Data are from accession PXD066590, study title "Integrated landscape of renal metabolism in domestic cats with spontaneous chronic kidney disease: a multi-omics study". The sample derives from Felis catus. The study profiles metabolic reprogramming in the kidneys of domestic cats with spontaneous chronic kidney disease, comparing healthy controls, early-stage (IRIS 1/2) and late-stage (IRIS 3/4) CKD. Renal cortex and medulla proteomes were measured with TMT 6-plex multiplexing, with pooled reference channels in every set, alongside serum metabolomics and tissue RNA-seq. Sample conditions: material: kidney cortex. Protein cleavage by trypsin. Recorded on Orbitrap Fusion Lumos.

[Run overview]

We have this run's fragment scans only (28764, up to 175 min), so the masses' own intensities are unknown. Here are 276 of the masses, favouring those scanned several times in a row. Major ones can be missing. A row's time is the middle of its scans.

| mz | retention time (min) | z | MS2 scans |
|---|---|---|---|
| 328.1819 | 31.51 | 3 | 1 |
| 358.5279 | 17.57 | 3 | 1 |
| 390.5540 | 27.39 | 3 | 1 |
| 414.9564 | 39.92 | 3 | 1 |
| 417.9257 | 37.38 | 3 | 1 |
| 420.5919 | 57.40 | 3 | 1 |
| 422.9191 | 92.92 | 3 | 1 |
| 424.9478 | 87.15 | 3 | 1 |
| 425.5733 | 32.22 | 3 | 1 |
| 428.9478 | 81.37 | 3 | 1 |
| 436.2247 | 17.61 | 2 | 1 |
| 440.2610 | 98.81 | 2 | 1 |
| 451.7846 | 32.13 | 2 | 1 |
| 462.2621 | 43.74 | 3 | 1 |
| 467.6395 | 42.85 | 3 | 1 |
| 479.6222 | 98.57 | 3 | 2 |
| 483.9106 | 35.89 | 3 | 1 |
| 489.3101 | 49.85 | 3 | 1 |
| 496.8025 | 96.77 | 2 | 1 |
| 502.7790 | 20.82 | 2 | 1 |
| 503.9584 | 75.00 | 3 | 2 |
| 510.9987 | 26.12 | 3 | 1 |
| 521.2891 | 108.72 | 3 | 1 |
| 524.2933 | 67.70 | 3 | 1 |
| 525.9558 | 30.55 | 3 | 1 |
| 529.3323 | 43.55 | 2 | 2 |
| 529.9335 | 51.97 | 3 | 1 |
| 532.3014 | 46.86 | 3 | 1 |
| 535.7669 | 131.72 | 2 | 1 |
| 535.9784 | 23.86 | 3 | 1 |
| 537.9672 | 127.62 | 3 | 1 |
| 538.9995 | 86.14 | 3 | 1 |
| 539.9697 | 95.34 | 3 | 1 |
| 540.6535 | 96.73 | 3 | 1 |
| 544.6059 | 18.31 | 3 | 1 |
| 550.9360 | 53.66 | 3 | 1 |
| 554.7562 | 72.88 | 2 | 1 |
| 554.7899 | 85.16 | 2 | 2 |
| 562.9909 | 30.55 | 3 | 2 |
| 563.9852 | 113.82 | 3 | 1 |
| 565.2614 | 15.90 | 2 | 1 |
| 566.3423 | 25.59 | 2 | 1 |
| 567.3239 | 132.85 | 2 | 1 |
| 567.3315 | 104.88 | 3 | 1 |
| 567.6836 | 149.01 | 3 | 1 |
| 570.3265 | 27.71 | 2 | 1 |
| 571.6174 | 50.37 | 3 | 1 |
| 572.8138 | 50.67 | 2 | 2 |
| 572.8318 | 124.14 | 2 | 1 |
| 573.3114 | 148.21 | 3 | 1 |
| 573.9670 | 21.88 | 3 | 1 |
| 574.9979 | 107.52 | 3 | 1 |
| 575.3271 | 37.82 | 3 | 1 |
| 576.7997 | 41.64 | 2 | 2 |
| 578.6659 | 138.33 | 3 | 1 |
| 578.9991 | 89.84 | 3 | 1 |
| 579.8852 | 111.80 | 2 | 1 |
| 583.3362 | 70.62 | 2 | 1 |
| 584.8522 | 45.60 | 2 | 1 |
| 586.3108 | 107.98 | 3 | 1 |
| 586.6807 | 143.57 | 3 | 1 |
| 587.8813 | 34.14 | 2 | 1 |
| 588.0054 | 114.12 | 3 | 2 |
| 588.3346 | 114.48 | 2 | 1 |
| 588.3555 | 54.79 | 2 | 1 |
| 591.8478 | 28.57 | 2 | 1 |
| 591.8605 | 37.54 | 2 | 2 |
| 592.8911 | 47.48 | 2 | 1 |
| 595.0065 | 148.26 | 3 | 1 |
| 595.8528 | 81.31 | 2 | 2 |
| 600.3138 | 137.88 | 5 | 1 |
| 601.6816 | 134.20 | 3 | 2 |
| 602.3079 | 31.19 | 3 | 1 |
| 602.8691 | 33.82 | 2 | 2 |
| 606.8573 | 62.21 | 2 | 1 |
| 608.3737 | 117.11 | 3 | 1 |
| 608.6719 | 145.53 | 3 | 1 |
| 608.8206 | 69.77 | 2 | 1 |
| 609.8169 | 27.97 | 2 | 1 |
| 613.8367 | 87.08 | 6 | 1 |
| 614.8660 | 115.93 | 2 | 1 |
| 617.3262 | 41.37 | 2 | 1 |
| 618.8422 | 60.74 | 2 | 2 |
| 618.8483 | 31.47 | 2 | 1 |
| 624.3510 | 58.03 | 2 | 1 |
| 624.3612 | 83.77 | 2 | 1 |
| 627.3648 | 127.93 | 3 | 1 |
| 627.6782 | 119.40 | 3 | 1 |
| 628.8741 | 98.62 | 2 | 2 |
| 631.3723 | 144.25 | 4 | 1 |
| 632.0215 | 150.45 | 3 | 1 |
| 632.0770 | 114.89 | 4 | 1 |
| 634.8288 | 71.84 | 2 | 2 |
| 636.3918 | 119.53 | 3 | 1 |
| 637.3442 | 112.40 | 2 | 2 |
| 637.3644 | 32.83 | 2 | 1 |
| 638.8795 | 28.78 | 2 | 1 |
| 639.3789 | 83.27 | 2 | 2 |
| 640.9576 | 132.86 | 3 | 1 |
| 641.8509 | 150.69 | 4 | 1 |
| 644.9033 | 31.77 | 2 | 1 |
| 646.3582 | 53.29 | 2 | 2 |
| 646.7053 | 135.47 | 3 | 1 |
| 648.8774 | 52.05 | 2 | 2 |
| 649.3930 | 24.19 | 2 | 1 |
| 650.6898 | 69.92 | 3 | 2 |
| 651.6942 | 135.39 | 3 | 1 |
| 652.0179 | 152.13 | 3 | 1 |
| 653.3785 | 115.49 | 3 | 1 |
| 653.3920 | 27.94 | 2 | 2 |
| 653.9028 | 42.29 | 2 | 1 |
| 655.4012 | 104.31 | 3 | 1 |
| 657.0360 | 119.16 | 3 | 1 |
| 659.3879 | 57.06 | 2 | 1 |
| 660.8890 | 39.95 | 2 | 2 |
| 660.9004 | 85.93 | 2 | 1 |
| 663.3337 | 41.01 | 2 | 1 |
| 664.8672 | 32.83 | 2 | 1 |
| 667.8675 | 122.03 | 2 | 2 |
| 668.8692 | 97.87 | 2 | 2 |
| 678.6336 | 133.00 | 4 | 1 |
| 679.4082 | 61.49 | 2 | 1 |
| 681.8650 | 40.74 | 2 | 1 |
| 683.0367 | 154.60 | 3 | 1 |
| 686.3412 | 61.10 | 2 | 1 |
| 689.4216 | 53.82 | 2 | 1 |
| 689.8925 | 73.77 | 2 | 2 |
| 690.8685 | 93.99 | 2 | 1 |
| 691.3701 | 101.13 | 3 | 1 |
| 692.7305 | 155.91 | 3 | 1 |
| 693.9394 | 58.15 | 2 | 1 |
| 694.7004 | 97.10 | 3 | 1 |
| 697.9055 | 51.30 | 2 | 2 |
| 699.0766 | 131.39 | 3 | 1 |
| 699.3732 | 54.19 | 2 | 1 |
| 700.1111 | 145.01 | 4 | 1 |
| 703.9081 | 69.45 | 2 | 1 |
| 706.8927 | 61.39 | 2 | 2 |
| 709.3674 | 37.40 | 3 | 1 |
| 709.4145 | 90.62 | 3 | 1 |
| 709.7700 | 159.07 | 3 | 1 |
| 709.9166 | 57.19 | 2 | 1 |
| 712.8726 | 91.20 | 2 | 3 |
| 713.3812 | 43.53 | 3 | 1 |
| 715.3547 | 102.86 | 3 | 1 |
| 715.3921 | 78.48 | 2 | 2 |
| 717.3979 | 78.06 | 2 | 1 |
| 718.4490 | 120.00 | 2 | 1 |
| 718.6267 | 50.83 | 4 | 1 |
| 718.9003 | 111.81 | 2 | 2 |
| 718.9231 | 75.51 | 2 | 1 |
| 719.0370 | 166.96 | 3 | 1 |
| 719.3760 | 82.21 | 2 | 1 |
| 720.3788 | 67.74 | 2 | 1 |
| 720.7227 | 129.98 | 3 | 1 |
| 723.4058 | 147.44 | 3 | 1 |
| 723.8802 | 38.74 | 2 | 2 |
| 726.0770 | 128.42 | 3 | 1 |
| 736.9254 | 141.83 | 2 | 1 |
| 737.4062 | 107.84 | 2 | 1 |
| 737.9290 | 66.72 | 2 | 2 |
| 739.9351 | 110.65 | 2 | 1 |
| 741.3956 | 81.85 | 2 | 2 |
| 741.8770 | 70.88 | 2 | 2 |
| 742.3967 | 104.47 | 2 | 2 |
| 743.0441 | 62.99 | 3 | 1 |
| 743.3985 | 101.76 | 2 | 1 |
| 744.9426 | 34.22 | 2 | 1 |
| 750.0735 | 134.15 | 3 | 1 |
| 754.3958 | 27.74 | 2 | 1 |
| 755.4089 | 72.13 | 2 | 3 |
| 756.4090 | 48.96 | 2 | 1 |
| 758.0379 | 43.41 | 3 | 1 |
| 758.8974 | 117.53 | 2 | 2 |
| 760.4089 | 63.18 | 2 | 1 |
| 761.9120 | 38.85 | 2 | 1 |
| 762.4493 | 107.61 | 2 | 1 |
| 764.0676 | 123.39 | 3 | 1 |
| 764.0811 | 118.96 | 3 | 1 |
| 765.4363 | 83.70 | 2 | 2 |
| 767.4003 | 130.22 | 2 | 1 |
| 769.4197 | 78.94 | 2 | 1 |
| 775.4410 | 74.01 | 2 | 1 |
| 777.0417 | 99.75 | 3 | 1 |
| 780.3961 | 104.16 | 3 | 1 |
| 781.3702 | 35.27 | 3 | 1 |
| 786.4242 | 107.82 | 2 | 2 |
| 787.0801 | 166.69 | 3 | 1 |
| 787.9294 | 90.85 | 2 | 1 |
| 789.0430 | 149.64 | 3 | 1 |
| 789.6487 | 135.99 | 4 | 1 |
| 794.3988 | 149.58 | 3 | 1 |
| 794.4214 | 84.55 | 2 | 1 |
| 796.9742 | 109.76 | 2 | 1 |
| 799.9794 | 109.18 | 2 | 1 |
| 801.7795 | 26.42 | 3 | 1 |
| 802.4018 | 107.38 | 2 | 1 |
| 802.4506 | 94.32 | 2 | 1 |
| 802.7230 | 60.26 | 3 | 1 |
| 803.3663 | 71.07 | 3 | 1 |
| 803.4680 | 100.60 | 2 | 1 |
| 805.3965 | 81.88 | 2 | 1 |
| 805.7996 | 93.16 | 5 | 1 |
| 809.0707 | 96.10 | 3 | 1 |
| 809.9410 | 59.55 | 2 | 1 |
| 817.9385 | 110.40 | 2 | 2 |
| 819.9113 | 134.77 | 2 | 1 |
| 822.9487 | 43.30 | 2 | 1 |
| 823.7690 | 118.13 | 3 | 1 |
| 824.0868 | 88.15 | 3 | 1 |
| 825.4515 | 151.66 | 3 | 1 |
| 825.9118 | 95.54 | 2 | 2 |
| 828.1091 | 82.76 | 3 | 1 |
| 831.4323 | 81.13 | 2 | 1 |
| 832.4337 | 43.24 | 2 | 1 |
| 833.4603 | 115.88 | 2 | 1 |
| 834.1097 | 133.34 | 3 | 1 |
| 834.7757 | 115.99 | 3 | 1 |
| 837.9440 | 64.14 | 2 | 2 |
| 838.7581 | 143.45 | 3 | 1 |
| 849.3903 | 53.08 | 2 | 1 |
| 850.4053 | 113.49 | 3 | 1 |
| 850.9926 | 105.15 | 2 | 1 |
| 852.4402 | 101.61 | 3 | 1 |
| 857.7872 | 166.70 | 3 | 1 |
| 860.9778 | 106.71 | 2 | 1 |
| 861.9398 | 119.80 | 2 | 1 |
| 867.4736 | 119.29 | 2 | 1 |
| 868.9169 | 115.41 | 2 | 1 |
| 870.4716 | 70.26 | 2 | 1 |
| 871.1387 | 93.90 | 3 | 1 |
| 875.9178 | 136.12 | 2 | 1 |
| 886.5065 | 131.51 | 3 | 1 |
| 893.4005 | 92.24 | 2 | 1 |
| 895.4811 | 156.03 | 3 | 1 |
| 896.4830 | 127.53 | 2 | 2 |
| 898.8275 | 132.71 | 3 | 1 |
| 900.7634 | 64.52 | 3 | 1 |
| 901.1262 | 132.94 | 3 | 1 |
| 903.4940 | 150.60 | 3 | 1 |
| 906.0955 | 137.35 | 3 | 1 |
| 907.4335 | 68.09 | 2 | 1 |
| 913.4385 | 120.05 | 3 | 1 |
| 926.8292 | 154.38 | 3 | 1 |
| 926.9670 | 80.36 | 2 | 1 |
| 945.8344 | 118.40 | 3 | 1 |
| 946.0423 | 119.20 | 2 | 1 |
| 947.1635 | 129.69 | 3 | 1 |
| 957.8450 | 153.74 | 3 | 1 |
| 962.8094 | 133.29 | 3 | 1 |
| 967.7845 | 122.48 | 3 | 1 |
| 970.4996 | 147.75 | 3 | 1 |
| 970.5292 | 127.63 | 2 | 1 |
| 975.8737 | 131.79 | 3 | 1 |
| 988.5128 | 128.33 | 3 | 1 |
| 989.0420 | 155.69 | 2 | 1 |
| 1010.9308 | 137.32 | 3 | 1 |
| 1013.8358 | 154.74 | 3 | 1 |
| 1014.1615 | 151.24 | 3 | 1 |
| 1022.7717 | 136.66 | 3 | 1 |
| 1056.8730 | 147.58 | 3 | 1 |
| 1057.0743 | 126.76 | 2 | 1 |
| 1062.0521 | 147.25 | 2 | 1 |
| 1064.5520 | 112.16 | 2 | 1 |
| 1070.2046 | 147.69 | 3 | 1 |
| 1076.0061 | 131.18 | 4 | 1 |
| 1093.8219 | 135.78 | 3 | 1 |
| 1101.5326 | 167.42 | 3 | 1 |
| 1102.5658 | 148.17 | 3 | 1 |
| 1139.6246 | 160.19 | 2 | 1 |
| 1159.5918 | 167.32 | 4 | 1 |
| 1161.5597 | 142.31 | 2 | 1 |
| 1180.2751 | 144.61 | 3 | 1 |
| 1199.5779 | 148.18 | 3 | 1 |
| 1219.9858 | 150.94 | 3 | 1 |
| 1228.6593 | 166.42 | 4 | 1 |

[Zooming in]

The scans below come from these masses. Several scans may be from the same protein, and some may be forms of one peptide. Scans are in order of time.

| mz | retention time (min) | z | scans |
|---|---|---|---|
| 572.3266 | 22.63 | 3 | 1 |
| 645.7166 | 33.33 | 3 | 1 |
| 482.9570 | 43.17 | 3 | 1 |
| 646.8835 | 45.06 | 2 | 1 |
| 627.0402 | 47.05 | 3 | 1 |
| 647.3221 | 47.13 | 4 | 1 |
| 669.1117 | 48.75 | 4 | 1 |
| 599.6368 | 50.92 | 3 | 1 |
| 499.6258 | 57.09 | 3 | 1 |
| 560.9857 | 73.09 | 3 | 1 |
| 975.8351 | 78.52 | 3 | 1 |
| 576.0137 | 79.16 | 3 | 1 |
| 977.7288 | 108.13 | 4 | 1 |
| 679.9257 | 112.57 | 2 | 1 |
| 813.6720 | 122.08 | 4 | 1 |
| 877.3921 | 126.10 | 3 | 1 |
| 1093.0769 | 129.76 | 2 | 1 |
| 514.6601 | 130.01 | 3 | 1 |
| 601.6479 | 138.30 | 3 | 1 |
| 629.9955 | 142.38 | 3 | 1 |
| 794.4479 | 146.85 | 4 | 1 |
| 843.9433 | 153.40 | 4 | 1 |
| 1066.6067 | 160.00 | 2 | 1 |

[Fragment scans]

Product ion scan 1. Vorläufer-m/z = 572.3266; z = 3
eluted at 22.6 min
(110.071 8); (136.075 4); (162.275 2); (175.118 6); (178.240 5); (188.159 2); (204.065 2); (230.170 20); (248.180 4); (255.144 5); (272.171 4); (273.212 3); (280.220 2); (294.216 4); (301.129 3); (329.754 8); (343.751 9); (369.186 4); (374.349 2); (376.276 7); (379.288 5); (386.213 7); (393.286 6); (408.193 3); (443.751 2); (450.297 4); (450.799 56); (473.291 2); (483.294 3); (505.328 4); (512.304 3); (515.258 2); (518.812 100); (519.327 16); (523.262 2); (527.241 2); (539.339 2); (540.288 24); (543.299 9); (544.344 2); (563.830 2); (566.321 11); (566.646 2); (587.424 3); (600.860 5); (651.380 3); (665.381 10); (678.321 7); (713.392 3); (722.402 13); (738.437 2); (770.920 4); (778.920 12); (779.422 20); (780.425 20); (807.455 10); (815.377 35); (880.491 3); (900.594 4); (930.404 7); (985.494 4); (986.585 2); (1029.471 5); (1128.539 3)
Peak assignments: y1 = 175.118, y2 = 272.171, y3 = 386.213, y4 = 515.258, y5 = 678.321, y6 = 815.377, y6(2+) = 408.193, y7 = 930.404, y8 = 1029.471, y9 = 1128.539, b1 = 587.424, b1(2+) = 294.216, b2(2+) = 343.751, b3(2+) = 393.286, b4 = 900.594, b4(2+) = 450.799, b5(2+) = 519.327, b6(2+) = 600.860, b7(2+) = 665.381, b8(2+) = 722.402, y2-NH3 = 255.144, y3-NH3 = 369.186, b8-H2O(2+) = 713.392, precursor-H2O(3+) = 566.321, precursor-NH3(3+) = 566.646, int. HY = 301.129, imm. H = 110.071, imm. Y = 136.075, whole tag = 230.170
Call: [TMT6plex]-K[TMT6plex]VVDHYENPR
Estimated probability: 99%
Protein: NIF system FeS cluster assembly NifU N-terminal domain-containing protein (ISCU, A0ABI8A817)

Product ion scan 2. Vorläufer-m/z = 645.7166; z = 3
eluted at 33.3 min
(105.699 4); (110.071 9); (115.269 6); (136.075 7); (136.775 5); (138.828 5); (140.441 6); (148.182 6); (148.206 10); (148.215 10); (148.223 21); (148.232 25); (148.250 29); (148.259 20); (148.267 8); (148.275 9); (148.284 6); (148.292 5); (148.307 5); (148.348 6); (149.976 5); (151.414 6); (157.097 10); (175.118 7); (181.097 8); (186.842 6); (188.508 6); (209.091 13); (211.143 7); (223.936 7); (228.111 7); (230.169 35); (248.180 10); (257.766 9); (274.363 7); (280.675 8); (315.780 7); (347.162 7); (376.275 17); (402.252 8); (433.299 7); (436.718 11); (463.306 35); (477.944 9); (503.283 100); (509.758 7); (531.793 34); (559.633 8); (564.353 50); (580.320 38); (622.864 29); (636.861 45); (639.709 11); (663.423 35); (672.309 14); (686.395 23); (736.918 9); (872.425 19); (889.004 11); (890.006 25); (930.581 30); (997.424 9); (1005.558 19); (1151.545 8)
Peak assignments: y1 = 376.275, y2 = 463.306, y3 = 564.353, y4 = 663.423, y7 = 930.581, b3(2+) = 402.252, b5 = 1005.558, b5(2+) = 503.283, b6(2+) = 531.793, b7(2+) = 580.320, b8(2+) = 636.861, b9(2+) = 686.395, b10(2+) = 736.918, precursor-H2O(3+) = 639.709, int. PL = 211.143, whole tag = 230.169
Call: [TMT6plex]-K[TMT6plex]ESSDGPLVTSK[TMT6plex]
Estimated probability: 99%
Protein: SRP54-type proteins GTP-binding domain-containing protein (SRPRA, A0ABI7Z0A7)

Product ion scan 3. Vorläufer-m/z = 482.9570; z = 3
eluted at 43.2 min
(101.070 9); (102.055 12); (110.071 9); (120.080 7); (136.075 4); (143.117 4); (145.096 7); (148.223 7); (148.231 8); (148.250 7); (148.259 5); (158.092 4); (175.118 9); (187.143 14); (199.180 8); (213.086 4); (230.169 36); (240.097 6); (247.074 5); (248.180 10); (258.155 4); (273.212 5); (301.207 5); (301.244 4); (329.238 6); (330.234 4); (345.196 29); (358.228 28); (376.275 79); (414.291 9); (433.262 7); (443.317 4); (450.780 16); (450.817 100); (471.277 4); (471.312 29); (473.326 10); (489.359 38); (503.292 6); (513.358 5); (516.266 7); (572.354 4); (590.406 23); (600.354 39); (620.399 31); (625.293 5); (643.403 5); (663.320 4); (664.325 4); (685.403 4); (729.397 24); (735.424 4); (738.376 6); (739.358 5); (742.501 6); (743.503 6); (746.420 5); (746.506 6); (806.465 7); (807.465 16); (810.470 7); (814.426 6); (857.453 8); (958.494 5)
Peak assignments: y1 = 376.275, y2 = 489.359, y3 = 590.406, b1 = 358.228, b2 = 471.312, b3 = 600.354, b4 = 729.397, b5 = 857.453, b6 = 958.494, a1 = 330.234, a2 = 443.317, a3 = 572.354, imm. Q = 101.070, imm. E = 102.055, whole tag = 230.169
Call: [TMT6plex]-QIEEQTLK[TMT6plex]
Estimated probability: 99%
Protein: FERM domain-containing protein (RDX, A0ABI7XKC6)

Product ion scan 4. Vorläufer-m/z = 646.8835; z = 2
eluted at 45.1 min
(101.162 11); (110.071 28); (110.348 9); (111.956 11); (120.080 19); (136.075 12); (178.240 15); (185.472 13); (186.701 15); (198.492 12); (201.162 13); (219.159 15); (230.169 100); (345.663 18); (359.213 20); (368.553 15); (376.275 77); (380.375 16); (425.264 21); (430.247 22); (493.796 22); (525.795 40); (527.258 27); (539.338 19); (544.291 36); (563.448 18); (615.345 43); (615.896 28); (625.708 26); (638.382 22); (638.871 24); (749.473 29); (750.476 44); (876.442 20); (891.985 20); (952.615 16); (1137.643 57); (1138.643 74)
Peak assignments: y1 = 376.275, y2 = 539.338, y4 = 749.473, b3 = 544.291, b3-NH3 = 527.258, precursor-NH3(2+) = 638.382, imm. Y = 136.075, whole tag = 230.169
Call: [TMT6plex]-GEQIPYK[TMT6plex]
Estimated probability: 35%
Protein: Poly [ADP-ribose] polymerase (TNKS, A0ABI7YIC0), if the peptide is right

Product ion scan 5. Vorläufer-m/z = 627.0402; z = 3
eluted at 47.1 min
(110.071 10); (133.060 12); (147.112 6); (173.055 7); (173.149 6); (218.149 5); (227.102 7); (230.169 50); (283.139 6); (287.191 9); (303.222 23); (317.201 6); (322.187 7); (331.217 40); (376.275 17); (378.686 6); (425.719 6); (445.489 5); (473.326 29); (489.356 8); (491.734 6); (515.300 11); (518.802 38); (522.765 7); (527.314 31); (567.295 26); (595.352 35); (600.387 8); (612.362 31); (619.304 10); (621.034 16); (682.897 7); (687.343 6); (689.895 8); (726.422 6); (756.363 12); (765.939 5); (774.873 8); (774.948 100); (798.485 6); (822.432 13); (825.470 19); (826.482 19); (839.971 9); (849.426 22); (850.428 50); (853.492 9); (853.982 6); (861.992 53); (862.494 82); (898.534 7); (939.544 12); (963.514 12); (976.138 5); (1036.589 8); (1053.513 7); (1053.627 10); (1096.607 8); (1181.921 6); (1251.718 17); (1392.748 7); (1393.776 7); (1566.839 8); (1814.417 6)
Peak assignments: y1 = 376.275, y2 = 473.326, y7 = 1053.627, y7(2+) = 527.314, y9 = 1251.718, y11(2+) = 726.422, y12(2+) = 774.948, b1 = 331.217, b3 = 515.300, b6 = 826.482, y6-NH3 = 939.544, y7-NH3 = 1036.589, y7-NH3(2+) = 518.802, y12-H2O(2+) = 765.939, a1 = 303.222, a6 = 798.485, precursor-H2O(3+) = 621.034, whole tag = 230.169
Call: [TMT6plex]-TPSLPTPPTREPK[TMT6plex]
Estimated probability: 99%
Protein: Microtubule-associated protein (MAPT, A0ABI7XG37)

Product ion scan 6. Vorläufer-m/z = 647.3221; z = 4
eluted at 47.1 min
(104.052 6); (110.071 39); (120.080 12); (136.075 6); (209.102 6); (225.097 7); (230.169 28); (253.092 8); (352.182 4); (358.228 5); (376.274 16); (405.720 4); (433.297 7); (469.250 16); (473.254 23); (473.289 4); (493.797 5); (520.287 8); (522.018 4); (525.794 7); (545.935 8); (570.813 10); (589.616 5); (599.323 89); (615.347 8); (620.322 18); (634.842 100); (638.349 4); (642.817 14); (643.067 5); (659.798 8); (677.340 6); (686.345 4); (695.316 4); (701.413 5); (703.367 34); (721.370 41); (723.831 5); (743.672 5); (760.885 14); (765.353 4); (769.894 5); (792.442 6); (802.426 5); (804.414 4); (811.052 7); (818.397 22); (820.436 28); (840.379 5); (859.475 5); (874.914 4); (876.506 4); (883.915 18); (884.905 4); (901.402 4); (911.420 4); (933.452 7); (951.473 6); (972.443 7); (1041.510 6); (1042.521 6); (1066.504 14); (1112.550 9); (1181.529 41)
Peak assignments: y1 = 376.274, y6 = 876.506, y7(2+) = 520.287, y8(2+) = 570.813, y9(2+) = 599.323, y10(2+) = 634.842, y11(2+) = 703.367, y11(3+) = 469.250, y12(2+) = 760.885, y13(2+) = 818.397, y13(3+) = 545.935, y14(2+) = 883.915, y14(3+) = 589.616, y15(2+) = 933.452, b1 = 358.228, b2 = 473.254, b3 = 620.322, b4 = 721.370, b5 = 820.436, b6 = 951.473, b7 = 1066.504, b8 = 1181.529, b9(2+) = 659.798, b10(2+) = 695.316, b11(2+) = 723.831, y4-NH3 = 701.413, y6-NH3 = 859.475, y14-H2O(2+) = 874.914, b5-H2O = 802.426, b12-H2O(2+) = 765.353, a5 = 792.442, precursor-H2O(4+) = 642.817, precursor-NH3(4+) = 643.067, int. HA = 209.102, int. DH-CO = 225.097, int. DH = 253.092, imm. M = 104.052, imm. H = 110.071, imm. F = 120.080, imm. Y = 136.075, whole tag = 230.169
Call: [TMT6plex]-QDFTVMDDHAGTYGTGERK[TMT6plex]
Estimated probability: 99%
Protein: Microtubule-associated protein (MAPT, A0ABI7XG37)

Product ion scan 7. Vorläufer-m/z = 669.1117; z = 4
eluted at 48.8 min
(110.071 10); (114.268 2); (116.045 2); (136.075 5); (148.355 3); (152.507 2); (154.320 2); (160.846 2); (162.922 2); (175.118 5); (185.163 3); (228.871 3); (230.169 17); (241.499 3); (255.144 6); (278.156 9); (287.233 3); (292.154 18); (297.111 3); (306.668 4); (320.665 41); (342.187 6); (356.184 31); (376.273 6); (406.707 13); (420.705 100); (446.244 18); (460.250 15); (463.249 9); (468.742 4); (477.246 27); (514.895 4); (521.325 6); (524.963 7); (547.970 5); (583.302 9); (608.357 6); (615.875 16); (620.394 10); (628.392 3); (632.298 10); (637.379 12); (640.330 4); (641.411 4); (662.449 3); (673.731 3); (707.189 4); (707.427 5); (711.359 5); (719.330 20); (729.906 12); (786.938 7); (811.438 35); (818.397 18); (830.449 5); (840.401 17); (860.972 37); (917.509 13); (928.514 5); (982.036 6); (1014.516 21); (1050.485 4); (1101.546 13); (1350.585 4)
Peak assignments: y1 = 175.118, y4 = 460.250, y6 = 632.298, y7 = 719.330, y8 = 818.397, y10 = 1014.516, y11 = 1101.546, y12(2+) = 729.906, y13(2+) = 811.438, y14(2+) = 860.972, y15(2+) = 917.509, y16(2+) = 982.036, b2 = 446.244, b3 = 583.302, b3(2+) = 292.154, b4(2+) = 320.665, b5 = 711.359, b5(2+) = 356.184, b6 = 840.401, b6(2+) = 420.705, b7(2+) = 477.246, b10(2+) = 786.938, b10(3+) = 524.963, b11(2+) = 830.449, b13(2+) = 928.514, y2-NH3 = 255.144, int. YK[TMT6plex] = 521.325, int. YK[TMT6plex]S = 608.357, int. VYK[TMT6plex] = 620.394, int. K[TMT6plex]SPV = 641.411, int. VYK[TMT6plex]S = 707.427, imm. H = 110.071, imm. Y = 136.075, whole tag = 230.169
Call: [TMT6plex]-TDHGAEIVYK[TMT6plex]SPVVSGDTSPR
Estimated probability: 99%
Protein: Microtubule-associated protein (MAPT, A0ABI7XG37)

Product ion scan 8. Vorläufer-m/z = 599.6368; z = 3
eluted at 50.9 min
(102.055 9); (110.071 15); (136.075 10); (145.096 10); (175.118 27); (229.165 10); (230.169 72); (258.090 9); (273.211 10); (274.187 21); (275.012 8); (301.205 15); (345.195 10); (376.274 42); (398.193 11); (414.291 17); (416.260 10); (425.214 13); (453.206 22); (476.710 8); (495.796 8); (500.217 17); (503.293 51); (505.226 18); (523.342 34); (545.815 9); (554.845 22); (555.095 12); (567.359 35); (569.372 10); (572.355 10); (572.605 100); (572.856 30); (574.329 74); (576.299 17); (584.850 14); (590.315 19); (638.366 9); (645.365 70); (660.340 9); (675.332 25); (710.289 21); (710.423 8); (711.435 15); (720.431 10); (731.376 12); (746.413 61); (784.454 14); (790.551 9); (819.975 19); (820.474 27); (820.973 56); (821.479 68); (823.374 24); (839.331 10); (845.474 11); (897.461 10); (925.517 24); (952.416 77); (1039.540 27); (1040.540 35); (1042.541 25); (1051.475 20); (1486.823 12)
Peak assignments: y1 = 175.118, y3 = 416.260, y4 = 503.293, y5 = 574.329, y6 = 645.365, y7 = 746.413, y8 = 845.474, b4 = 453.206, b6 = 710.289, b7 = 823.374, b8 = 952.416, b8(2+) = 476.710, b9 = 1051.475, a4 = 425.214, int. PC[Carbamidomethyl]LE = 500.217, imm. E = 102.055, imm. H = 110.071
Call: LDSHPC[Carbamidomethyl]LEVTAASLQR
Estimated probability: 99%
Protein: Peptidase M1 leukotriene A4 hydrolase/aminopeptidase C-terminal domain-containing protein (RNPEP, A0ABI7YND1)

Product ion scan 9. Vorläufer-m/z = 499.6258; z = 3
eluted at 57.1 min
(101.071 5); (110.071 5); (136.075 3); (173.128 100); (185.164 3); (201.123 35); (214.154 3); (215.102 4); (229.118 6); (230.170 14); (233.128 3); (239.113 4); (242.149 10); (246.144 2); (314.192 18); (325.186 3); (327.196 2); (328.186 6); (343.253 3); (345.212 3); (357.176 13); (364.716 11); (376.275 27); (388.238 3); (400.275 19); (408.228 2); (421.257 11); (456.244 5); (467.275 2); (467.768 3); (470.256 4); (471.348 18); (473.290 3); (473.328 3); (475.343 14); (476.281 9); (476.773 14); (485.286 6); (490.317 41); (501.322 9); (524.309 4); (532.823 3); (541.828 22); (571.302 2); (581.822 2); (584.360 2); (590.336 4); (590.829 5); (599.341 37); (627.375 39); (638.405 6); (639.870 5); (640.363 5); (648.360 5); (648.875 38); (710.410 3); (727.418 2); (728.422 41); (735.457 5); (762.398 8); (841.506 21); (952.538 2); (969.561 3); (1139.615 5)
Peak assignments: y1 = 376.275, y2 = 490.317, y3 = 627.375, y3(2+) = 314.192, y4 = 728.422, y4(2+) = 364.716, y5 = 841.506, y5(2+) = 421.257, y6 = 969.561, y6(2+) = 485.286, y7(2+) = 541.828, y8(2+) = 599.341, y9(2+) = 648.875, b2 = 201.123, y2-NH3 = 473.290, y4-H2O = 710.410, y6-NH3 = 952.538, y6-H2O(2+) = 476.281, y6-NH3(2+) = 476.773, y7-H2O(2+) = 532.823, y8-H2O(2+) = 590.336, y8-NH3(2+) = 590.829, y9-H2O(2+) = 639.870, y9-NH3(2+) = 640.363, a2 = 173.128, int. LQ-CO = 214.154, int. VD = 215.102, int. DL = 229.118, int. TH = 239.113, int. LQ = 242.149, int. LVD = 328.186, int. DLQ = 357.176, int. VDLQ = 456.244, int. DLQL = 470.256, imm. Q = 101.071, imm. H = 110.071, whole tag = 230.170
Call: SLVDLQLTHNK[TMT6plex]
Estimated probability: 99%
Protein: Lumican (LUM, A0ABI7X631)

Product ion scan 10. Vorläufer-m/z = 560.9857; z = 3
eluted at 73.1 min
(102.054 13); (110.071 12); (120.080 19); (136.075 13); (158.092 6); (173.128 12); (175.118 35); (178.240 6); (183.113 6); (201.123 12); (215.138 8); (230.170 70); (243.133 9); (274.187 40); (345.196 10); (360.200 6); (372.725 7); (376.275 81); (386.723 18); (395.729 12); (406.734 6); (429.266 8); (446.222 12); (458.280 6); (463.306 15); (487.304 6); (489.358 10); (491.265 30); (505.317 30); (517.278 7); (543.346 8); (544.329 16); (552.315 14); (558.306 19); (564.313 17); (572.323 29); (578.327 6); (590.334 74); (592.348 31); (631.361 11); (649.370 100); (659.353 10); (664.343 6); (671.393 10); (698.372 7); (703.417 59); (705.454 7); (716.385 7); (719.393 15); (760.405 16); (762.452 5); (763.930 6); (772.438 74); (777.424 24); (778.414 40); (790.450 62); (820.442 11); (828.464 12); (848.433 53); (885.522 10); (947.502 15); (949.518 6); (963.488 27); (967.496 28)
Peak assignments: y1 = 376.275, y2 = 505.317, y3 = 592.348, y4 = 649.370, y5 = 778.414, b3 = 491.265, b4 = 590.334, b5 = 703.417, b6 = 790.450, y2-H2O = 487.304, y4-H2O = 631.361, y5-H2O = 760.405, b4-H2O = 572.323, b6-H2O = 772.438, b7-H2O = 885.522, a6 = 762.452, int. LS-CO = 173.128, int. LS-H2O = 183.113, int. LS = 201.123, int. LE-CO = 215.138, int. LE = 243.133, imm. E = 102.054, whole tag = 230.170
Call: [TMT6plex]-SSSVLSLEGSEK[TMT6plex]
Estimated probability: 99%
Protein: Pleckstrin homology and RhoGEF domain containing G3 (PLEKHG3, A0ABI8A828)

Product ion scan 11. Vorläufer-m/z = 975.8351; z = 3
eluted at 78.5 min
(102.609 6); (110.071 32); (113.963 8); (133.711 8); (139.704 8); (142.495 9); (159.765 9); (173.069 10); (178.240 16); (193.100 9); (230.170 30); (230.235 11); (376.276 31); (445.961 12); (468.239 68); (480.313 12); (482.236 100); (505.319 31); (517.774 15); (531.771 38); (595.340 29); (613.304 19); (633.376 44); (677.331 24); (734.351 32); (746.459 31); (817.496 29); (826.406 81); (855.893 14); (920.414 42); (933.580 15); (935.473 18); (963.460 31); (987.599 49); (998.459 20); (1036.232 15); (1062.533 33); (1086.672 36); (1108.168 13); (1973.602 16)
Peak assignments: y1 = 376.276, y2 = 505.319, y3 = 633.376, y4 = 746.459, y5 = 817.496, y7 = 987.599, y8 = 1086.672, b2 = 480.313, b3 = 595.340, b5 = 826.406, b6 = 963.460, b6(2+) = 482.236, b7 = 1062.533, b7(2+) = 531.771, b8(2+) = 613.304, b9(2+) = 677.331, b10(2+) = 734.351, b12(2+) = 855.893, b13(2+) = 920.414, b15(2+) = 998.459, a6 = 935.473, imm. H = 110.071, whole tag = 230.170
Call: [TMT6plex]-HIDC[Carbamidomethyl]AHVYQNENEVGLAIQEK[TMT6plex]
Estimated probability: 99%
Protein: NADP-dependent oxidoreductase domain-containing protein (AKR1B1, A0ABI7WVV4)

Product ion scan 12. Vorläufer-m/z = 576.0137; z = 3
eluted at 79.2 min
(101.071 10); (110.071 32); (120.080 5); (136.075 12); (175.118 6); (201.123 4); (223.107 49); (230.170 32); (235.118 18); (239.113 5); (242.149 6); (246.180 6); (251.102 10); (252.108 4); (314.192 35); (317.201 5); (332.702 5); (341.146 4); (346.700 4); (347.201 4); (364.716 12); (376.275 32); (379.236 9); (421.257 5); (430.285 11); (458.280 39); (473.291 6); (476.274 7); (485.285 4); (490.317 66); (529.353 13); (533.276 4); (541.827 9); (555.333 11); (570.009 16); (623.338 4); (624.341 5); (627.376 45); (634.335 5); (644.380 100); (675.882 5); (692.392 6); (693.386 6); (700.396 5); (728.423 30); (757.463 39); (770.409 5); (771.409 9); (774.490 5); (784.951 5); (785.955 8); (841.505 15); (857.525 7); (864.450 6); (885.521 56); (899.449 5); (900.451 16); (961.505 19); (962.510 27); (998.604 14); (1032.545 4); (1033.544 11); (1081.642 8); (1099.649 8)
Relative to scan 9, the neutral mass is about 229.16 Da heavier. Shared peaks include scan 9's y3, y3(2+), y4, y4(2+), y5, y5(2+), y6(2+) and y7(2+). Moved by the same mass: that scan's b2 to 430.285.
Peak assignments: y1 = 376.275, y2 = 490.317, y3 = 627.376, y3(2+) = 314.192, y4 = 728.423, y4(2+) = 364.716, y5 = 841.505, y5(2+) = 421.257, y6(2+) = 485.285, y7(2+) = 541.827, b1 = 317.201, b2 = 430.285, b3 = 529.353, b4 = 644.380, b5 = 757.463, b6 = 885.521, b7 = 998.604, b8 = 1099.649, b10(2+) = 675.882, y2-NH3 = 473.291, b8-H2O = 1081.642, a6 = 857.525, precursor-H2O(3+) = 570.009, int. TH = 239.113, int. LQ = 242.149, int. HN = 252.108, imm. Q = 101.071, imm. H = 110.071, whole tag = 230.170
Call: [TMT6plex]-SLVDLQLTHNK[TMT6plex]
Estimated probability: 99%
Protein: Lumican (LUM, A0ABI7X631)

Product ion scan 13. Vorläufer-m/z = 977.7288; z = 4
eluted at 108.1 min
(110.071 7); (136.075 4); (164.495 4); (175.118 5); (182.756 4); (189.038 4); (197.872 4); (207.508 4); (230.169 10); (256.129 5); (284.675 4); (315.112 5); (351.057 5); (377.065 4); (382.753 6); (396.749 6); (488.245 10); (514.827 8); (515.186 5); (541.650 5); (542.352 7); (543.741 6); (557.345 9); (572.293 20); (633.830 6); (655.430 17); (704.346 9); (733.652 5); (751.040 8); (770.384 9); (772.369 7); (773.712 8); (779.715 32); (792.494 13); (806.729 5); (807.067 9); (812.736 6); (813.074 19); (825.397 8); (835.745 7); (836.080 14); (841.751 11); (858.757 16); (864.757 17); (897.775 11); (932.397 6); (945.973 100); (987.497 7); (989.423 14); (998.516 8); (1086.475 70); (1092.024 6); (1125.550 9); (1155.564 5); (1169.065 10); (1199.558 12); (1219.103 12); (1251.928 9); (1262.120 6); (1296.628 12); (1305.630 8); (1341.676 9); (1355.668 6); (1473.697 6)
Peak assignments: y1 = 175.118, y4 = 572.293, y6 = 772.369, y7 = 932.397, y8 = 989.423, y9 = 1086.475, y9(2+) = 543.741, y10 = 1199.558, b5(2+) = 514.827, b10(3+) = 541.650, b15(2+) = 1125.550, b16(2+) = 1169.065, b16(3+) = 779.715, b17(3+) = 812.736, b18(2+) = 1262.120, b18(3+) = 841.751, b19(2+) = 1305.630, b19-H2O(2+) = 1296.628, int. PGC[Carbamidomethyl] = 315.112, int. PGC[Carbamidomethyl]AE = 515.186, imm. Y = 136.075, whole tag = 230.169
Call: [TMT6plex]-EAIQK[TMT6plex]PPERDSC[Carbamidomethyl]GC[Carbamidomethyl]YSVSSVLPGC[Carbamidomethyl]AEPWNR
Estimated probability: 90%
Protein: IgA constant region (A0A291NGR8)

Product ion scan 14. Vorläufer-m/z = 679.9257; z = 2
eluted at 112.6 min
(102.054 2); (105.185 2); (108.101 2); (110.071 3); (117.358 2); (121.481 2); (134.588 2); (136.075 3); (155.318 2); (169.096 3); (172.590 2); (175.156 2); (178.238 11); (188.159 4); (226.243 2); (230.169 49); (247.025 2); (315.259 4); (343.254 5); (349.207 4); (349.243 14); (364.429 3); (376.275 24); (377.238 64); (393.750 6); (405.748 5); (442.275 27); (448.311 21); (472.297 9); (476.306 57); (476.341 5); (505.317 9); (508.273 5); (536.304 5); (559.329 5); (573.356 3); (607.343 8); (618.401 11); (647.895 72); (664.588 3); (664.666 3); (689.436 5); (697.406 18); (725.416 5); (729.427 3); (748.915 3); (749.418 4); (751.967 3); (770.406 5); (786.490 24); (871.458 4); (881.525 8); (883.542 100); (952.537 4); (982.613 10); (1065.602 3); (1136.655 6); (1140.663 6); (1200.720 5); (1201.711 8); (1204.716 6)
Peak assignments: y1 = 376.275, y2 = 505.317, y3 = 618.401, y4 = 689.436, y5 = 786.490, y5(2+) = 393.750, y6 = 883.542, y6(2+) = 442.275, y7 = 982.613, b1 = 377.238, b2 = 476.306, b3 = 573.356, a1 = 349.243, a2 = 448.311, int. PA = 169.096, int. PPALE = 508.273, imm. E = 102.054, whole tag = 230.169
Call: [TMT6plex]-FVPPALEK[TMT6plex]
Estimated probability: 99%
Protein: NAD(P)H-hydrate epimerase (NAXE, A0ABI7X5R1)
Further peaks fit a co-eluting peptide: [TMT6plex]-LEPQIAVANTYAC[Carbamidomethyl]K[TMT6plex] (3+), giving b2 = 472.297, y2 = 536.304, y3 = 607.343, b4 = 697.406, y4 = 770.406, y5 = 871.458, b6 = 881.525

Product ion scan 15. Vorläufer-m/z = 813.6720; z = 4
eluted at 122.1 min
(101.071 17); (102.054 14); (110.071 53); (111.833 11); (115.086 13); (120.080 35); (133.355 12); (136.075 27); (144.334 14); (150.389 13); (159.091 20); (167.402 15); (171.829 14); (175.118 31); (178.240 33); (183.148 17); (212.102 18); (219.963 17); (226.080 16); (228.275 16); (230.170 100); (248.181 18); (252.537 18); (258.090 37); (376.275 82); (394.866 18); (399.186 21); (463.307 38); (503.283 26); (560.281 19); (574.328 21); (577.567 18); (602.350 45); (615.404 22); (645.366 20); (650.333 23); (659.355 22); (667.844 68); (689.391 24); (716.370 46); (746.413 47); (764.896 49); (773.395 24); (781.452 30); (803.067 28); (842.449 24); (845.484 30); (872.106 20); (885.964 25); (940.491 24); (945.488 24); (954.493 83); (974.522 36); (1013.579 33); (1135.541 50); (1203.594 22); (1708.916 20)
Against scan 8, this peptide measures about 1454.77 Da heavier. Recurring here: that scan's y1, y5, y6, y7 and y8.
Peak assignments: y1 = 175.118, y5 = 574.328, y6 = 645.366, y7 = 746.413, y8 = 845.484, y9 = 974.522, y26(4+) = 716.370, b2 = 503.283, b3 = 602.350, b13(2+) = 842.449, b14(2+) = 885.964, b15(2+) = 954.493, b19(3+) = 803.067, b15-H2O(2+) = 945.488, imm. Q = 101.071, imm. E = 102.054, imm. H = 110.071, whole tag = 230.170
Call: [TMT6plex]-C[Carbamidomethyl]LVPEGATELRLDSHPC[Carbamidomethyl]LEVTAASLQR
Estimated probability: 90%
Protein: Peptidase M1 leukotriene A4 hydrolase/aminopeptidase C-terminal domain-containing protein (RNPEP, A0ABI7YND1)

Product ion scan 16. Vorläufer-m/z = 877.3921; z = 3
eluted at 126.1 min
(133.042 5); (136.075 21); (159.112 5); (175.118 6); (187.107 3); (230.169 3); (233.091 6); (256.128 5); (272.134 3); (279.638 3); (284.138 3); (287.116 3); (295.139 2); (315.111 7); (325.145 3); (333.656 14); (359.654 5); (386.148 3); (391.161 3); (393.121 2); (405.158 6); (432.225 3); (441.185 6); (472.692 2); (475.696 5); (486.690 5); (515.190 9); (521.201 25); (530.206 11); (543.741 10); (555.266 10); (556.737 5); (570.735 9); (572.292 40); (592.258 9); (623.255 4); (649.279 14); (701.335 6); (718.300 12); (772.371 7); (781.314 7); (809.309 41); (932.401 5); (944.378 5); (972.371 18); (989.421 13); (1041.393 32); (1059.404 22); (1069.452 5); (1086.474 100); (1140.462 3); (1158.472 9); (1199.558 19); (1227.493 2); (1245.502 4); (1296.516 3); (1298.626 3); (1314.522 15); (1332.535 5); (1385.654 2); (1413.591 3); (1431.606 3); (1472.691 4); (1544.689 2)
Relative to scan 13, this peptide measures about 1277.73 Da lighter. Shared peaks include scan 13's y1, y4, y6, y7, y8, y9, y9(2+) and y10.
Peak assignments: y1 = 175.118, y4 = 572.292, y5 = 701.335, y6 = 772.371, y7 = 932.401, y8 = 989.421, y9 = 1086.474, y9(2+) = 543.741, y10 = 1199.558, y11 = 1298.626, y12 = 1385.654, y13 = 1472.691, b2 = 432.225, b3 = 592.258, b4 = 649.279, b5 = 809.309, b6 = 972.371, b7 = 1059.404, b8 = 1158.472, b9 = 1245.502, b10 = 1332.535, b11 = 1431.606, b12 = 1544.689, y2-NH3 = 272.134, y4-NH3 = 555.266, y9-NH3 = 1069.452, b7-H2O = 1041.393, b8-H2O = 1140.462, b9-H2O = 1227.493, b10-H2O = 1314.522, b11-H2O = 1413.591, a5 = 781.314, a6 = 944.378, int. SV-CO = 159.112, int. SV = 187.107, int. PW = 284.138, int. PGC[Carbamidomethyl] = 315.111, int. PGC[Carbamidomethyl]A = 386.148, int. PGC[Carbamidomethyl]AE = 515.190, imm. C(cam) = 133.042, imm. Y = 136.075, whole tag = 230.169
Call: [TMT6plex]-DSC[Carbamidomethyl]GC[Carbamidomethyl]YSVSSVLPGC[Carbamidomethyl]AEPWNR
Estimated probability: 99%
Protein: IgA constant region (A0A291NGR8)

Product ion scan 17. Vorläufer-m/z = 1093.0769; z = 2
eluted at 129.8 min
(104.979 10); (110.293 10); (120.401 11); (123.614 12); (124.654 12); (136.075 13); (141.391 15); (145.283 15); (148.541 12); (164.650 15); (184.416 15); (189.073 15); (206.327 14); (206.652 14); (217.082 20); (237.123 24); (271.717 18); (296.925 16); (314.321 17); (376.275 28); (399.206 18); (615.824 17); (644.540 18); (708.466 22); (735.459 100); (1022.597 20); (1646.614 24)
Peak assignments: no ion series assigned
Call: not identified

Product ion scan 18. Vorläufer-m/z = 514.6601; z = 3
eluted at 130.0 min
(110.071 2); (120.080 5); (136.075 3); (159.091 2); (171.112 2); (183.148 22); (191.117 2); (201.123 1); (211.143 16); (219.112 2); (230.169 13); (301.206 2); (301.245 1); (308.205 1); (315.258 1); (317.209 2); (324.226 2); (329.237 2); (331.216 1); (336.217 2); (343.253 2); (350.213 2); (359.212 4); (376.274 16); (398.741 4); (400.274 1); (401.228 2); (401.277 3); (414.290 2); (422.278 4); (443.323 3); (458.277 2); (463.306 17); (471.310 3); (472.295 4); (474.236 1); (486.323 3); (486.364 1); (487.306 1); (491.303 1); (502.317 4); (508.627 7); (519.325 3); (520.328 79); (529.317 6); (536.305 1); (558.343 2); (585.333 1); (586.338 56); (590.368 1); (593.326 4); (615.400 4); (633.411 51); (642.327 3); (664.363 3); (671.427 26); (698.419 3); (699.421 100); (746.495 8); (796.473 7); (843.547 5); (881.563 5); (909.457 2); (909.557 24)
Peak assignments: y1 = 376.274, y2 = 463.306, y3 = 520.328, y4 = 633.411, y4(2+) = 317.209, y5 = 746.495, y6 = 843.547, y6(2+) = 422.278, b1 = 359.212, b2 = 472.295, b3 = 529.317, b4 = 586.338, b5 = 699.421, b6 = 796.473, b7 = 909.557, y3-H2O = 502.317, y4-H2O = 615.400, y4-H2O(2+) = 308.205, a1 = 331.216, a4 = 558.343, a5 = 671.427, a7 = 881.563, int. LG = 171.112, int. IP-CO = 183.148, int. IP = 211.143, int. IPI = 324.226, whole tag = 230.169
Call: [TMT6plex]-ELGGIPIIGSK[TMT6plex]
Estimated probability: 99%
Protein: Armadillo repeat-containing domain-containing protein (LYPLA2, A0ABI7XXY3)

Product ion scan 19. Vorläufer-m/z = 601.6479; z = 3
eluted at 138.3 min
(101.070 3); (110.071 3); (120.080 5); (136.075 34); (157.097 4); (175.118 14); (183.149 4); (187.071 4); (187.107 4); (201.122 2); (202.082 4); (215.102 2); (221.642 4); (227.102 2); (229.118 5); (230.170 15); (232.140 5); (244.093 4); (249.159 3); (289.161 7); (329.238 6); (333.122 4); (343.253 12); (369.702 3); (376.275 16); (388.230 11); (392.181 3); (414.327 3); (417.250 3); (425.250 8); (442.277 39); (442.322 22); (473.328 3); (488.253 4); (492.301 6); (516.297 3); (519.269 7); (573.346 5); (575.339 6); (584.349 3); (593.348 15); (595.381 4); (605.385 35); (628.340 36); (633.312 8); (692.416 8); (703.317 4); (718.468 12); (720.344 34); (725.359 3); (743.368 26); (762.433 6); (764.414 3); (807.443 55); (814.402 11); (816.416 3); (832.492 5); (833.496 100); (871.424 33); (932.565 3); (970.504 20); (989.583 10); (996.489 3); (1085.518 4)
Peak assignments: y1 = 175.118, y2 = 232.140, y3 = 289.161, y4 = 388.230, y5 = 519.269, y6 = 633.312, y7 = 720.344, y9 = 996.489, b1 = 329.238, b2 = 492.301, b3 = 593.348, b4 = 692.416, b5 = 807.443, b6 = 970.504, y7-NH3 = 703.317, b3-H2O = 575.339, int. SNM = 333.122, int. DYL = 392.181, imm. Y = 136.075, whole tag = 230.170
Call: [TMT6plex]-VYTVDYLSNMVGGR
Estimated probability: 99%
Protein: Bleomycin hydrolase (BLMH, A0ABI8A9U7)

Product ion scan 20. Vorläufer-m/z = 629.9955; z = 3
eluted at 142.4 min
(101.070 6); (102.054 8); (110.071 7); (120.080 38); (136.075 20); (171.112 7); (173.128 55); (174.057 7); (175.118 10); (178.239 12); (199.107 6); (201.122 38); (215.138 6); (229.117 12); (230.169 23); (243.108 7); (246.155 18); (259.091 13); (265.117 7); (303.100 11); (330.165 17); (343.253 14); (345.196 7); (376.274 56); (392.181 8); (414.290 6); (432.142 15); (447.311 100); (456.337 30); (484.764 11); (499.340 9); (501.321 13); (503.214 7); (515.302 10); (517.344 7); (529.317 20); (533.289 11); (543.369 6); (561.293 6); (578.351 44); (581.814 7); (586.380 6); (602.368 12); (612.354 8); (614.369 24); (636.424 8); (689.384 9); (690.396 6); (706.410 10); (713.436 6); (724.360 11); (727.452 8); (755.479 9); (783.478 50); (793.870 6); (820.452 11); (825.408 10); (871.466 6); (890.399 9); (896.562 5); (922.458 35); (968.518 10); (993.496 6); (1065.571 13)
Peak assignments: y1 = 376.274, y2 = 447.311, y3 = 578.351, y4 = 706.410, y5 = 820.452, b2 = 201.122, b3 = 330.165, y4-NH3 = 689.384, y4-NH3(2+) = 345.196, a2 = 173.128, int. LD = 229.117, int. NQ = 243.108, int. YLD = 392.181, imm. Q = 101.070, imm. E = 102.054, imm. F = 120.080, imm. Y = 136.075, whole tag = 230.169
Call: SLEYLDLSFNQMAK[TMT6plex]
Estimated probability: 99%
Protein: Lumican (LUM, A0ABI7X631)

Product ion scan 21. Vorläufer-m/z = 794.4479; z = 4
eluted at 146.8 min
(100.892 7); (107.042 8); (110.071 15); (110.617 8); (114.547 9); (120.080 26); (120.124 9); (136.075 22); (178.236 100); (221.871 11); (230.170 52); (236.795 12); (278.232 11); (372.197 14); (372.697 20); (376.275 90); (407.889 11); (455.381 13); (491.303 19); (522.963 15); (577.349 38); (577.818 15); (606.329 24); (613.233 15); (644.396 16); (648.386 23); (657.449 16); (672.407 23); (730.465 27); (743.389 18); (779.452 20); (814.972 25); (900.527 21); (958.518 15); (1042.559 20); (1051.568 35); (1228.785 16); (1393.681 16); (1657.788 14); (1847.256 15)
Peak assignments: y1 = 376.275, y2 = 491.303, y3 = 606.329, y4 = 743.389, y4(2+) = 372.197, b8(2+) = 672.407, b10(2+) = 779.452, b11(2+) = 814.972, imm. H = 110.071, imm. Y = 136.075, whole tag = 230.170, y4(2+)+i = 372.697
Call: [TMT6plex]-K[TMT6plex]GTELWLGVDALGLNIYEHDDK[TMT6plex] selected as M+1
Estimated probability: 85%
Protein: FERM domain-containing protein (RDX, A0ABI7XKC6)

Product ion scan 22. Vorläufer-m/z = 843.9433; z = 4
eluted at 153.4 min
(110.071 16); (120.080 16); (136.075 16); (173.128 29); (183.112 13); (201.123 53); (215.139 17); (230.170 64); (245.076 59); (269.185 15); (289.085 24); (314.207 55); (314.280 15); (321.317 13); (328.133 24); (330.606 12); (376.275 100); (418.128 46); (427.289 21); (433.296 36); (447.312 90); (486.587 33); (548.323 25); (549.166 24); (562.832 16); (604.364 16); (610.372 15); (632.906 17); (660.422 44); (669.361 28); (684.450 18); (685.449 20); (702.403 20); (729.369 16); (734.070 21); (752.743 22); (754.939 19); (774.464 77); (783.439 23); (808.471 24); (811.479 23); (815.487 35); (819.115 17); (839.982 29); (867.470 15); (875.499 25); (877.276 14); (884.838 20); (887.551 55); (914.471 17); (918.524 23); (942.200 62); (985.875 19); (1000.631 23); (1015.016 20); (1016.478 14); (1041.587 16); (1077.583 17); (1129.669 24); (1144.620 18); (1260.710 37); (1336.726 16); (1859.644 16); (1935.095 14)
Peak assignments: y1 = 376.275, y2 = 447.312, y7(2+) = 632.906, y9(2+) = 754.939, y10(2+) = 811.479, y15(3+) = 808.471, y17(3+) = 884.838, y18(3+) = 918.524, y19(3+) = 942.200, y20(3+) = 985.875, b2 = 289.085, b3 = 418.128, b4 = 549.166, imm. F = 120.080, whole tag = 230.170
Call: [Acetyl]-MDEMATTQISK[TMT6plex]DELDELK[TMT6plex]EAFAK[TMT6plex]
Estimated probability: 99%
Protein: Plastin-3 (PLS3, A0ABI7VY50)

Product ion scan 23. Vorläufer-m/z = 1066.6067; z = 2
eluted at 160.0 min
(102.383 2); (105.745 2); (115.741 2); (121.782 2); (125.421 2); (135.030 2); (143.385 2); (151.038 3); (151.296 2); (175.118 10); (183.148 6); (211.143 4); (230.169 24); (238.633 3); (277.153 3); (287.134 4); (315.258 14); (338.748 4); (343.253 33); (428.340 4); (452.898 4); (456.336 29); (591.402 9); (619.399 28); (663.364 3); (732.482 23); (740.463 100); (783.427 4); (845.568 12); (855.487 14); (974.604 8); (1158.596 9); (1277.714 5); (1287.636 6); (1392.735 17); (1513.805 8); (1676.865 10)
Peak assignments: y1 = 175.118, y6 = 740.463, y7 = 855.487, y10 = 1158.596, y11 = 1287.636, y13 = 1513.805, y14 = 1676.865, b1 = 343.253, b2 = 456.336, b3 = 619.399, b4 = 732.482, b5 = 845.568, b6 = 974.604, b9 = 1277.714, b10 = 1392.735, y2-NH3 = 287.134, a1 = 315.258, a2 = 428.340, a3 = 591.402, int. PI-CO = 183.148, int. PI = 211.143, int. LY = 277.153, whole tag = 230.169
Call: [TMT6plex]-LLYLLESTDDPIIIER
Estimated probability: 99%
Protein: Armadillo repeat-containing domain-containing protein (LYPLA2, A0ABI7XXY3)

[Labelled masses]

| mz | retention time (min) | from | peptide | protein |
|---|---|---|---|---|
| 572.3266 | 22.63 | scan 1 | [TMT6plex]-K[TMT6plex]VVDHYENPR | ISCU |
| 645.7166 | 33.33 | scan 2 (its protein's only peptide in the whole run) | [TMT6plex]-K[TMT6plex]ESSDGPLVTSK[TMT6plex] | SRPRA (rests on one peptide) |
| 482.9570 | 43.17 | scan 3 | [TMT6plex]-QIEEQTLK[TMT6plex] | RDX |
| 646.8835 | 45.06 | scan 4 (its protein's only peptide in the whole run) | [TMT6plex]-GEQIPYK[TMT6plex] (only a guess) | TNKS, if the peptide is right (rests on one peptide) |
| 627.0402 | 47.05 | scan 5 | [TMT6plex]-TPSLPTPPTREPK[TMT6plex] | MAPT |
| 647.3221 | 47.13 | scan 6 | [TMT6plex]-QDFTVMDDHAGTYGTGERK[TMT6plex] | MAPT |
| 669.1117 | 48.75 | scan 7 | [TMT6plex]-TDHGAEIVYK[TMT6plex]SPVVSGDTSPR | MAPT |
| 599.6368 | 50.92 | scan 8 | LDSHPC[Carbamidomethyl]LEVTAASLQR | RNPEP |
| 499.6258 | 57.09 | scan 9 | SLVDLQLTHNK[TMT6plex] | LUM |
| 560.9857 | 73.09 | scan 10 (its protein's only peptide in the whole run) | [TMT6plex]-SSSVLSLEGSEK[TMT6plex] | PLEKHG3 (rests on one peptide) |
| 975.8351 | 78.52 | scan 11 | [TMT6plex]-HIDC[Carbamidomethyl]AHVYQNENEVGLAIQEK[TMT6plex] | AKR1B1 |
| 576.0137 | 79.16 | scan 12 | [TMT6plex]-SLVDLQLTHNK[TMT6plex] | LUM |
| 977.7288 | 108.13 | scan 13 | [TMT6plex]-EAIQK[TMT6plex]PPERDSC[Carbamidomethyl]GC[Carbamidomethyl]YSVSSVLPGC[Carbamidomethyl]AEPWNR | IgA constant region (A0A291NGR8) |
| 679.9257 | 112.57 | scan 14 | [TMT6plex]-FVPPALEK[TMT6plex] | NAXE |
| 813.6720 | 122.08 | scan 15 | [TMT6plex]-C[Carbamidomethyl]LVPEGATELRLDSHPC[Carbamidomethyl]LEVTAASLQR | RNPEP |
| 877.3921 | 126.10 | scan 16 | [TMT6plex]-DSC[Carbamidomethyl]GC[Carbamidomethyl]YSVSSVLPGC[Carbamidomethyl]AEPWNR | IgA constant region (A0A291NGR8) |
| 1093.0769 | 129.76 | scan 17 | unknown | - |
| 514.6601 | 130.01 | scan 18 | [TMT6plex]-ELGGIPIIGSK[TMT6plex] | LYPLA2 |
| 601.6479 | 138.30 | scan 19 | [TMT6plex]-VYTVDYLSNMVGGR | BLMH |
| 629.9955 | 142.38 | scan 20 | SLEYLDLSFNQMAK[TMT6plex] | LUM |
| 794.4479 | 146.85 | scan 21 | [TMT6plex]-K[TMT6plex]GTELWLGVDALGLNIYEHDDK[TMT6plex] selected as M+1 | RDX |
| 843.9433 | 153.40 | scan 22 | [Acetyl]-MDEMATTQISK[TMT6plex]DELDELK[TMT6plex]EAFAK[TMT6plex] | PLS3 |
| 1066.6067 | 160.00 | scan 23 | [TMT6plex]-LLYLLESTDDPIIIER | LYPLA2 |

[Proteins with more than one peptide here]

- Scans 3 and 21: 2 peptides of FERM domain-containing protein (RDX, A0ABI7XKC6). These scans cover residues 212-233 and 353-360 of its 604 residues.
- Scans 5, 6 and 7: 3 peptides of Microtubule-associated protein (MAPT, A0ABI7XG37). These scans cover residues 6-24, 606-618 and 780-800 of its 835 residues.
- Scans 8 and 15: 2 peptides of Peptidase M1 leukotriene A4 hydrolase/aminopeptidase C-terminal domain-containing protein (RNPEP, A0ABI7YND1). These scans cover residues 69-95 of its 650 residues.
- Scans 9, 12 and 20: 2 peptides of Lumican (LUM, A0ABI7X631). These scans cover residues 139-149 and 186-199 of its 401 residues.
- Scans 13 and 16: 2 peptides of IgA constant region (A0A291NGR8). These scans cover residues 200-229 of its 385 residues.
- Scans 18 and 23: 2 peptides of Armadillo repeat-containing domain-containing protein (LYPLA2, A0ABI7XXY3). These scans cover residues 66-81 and 101-111 of its 350 residues.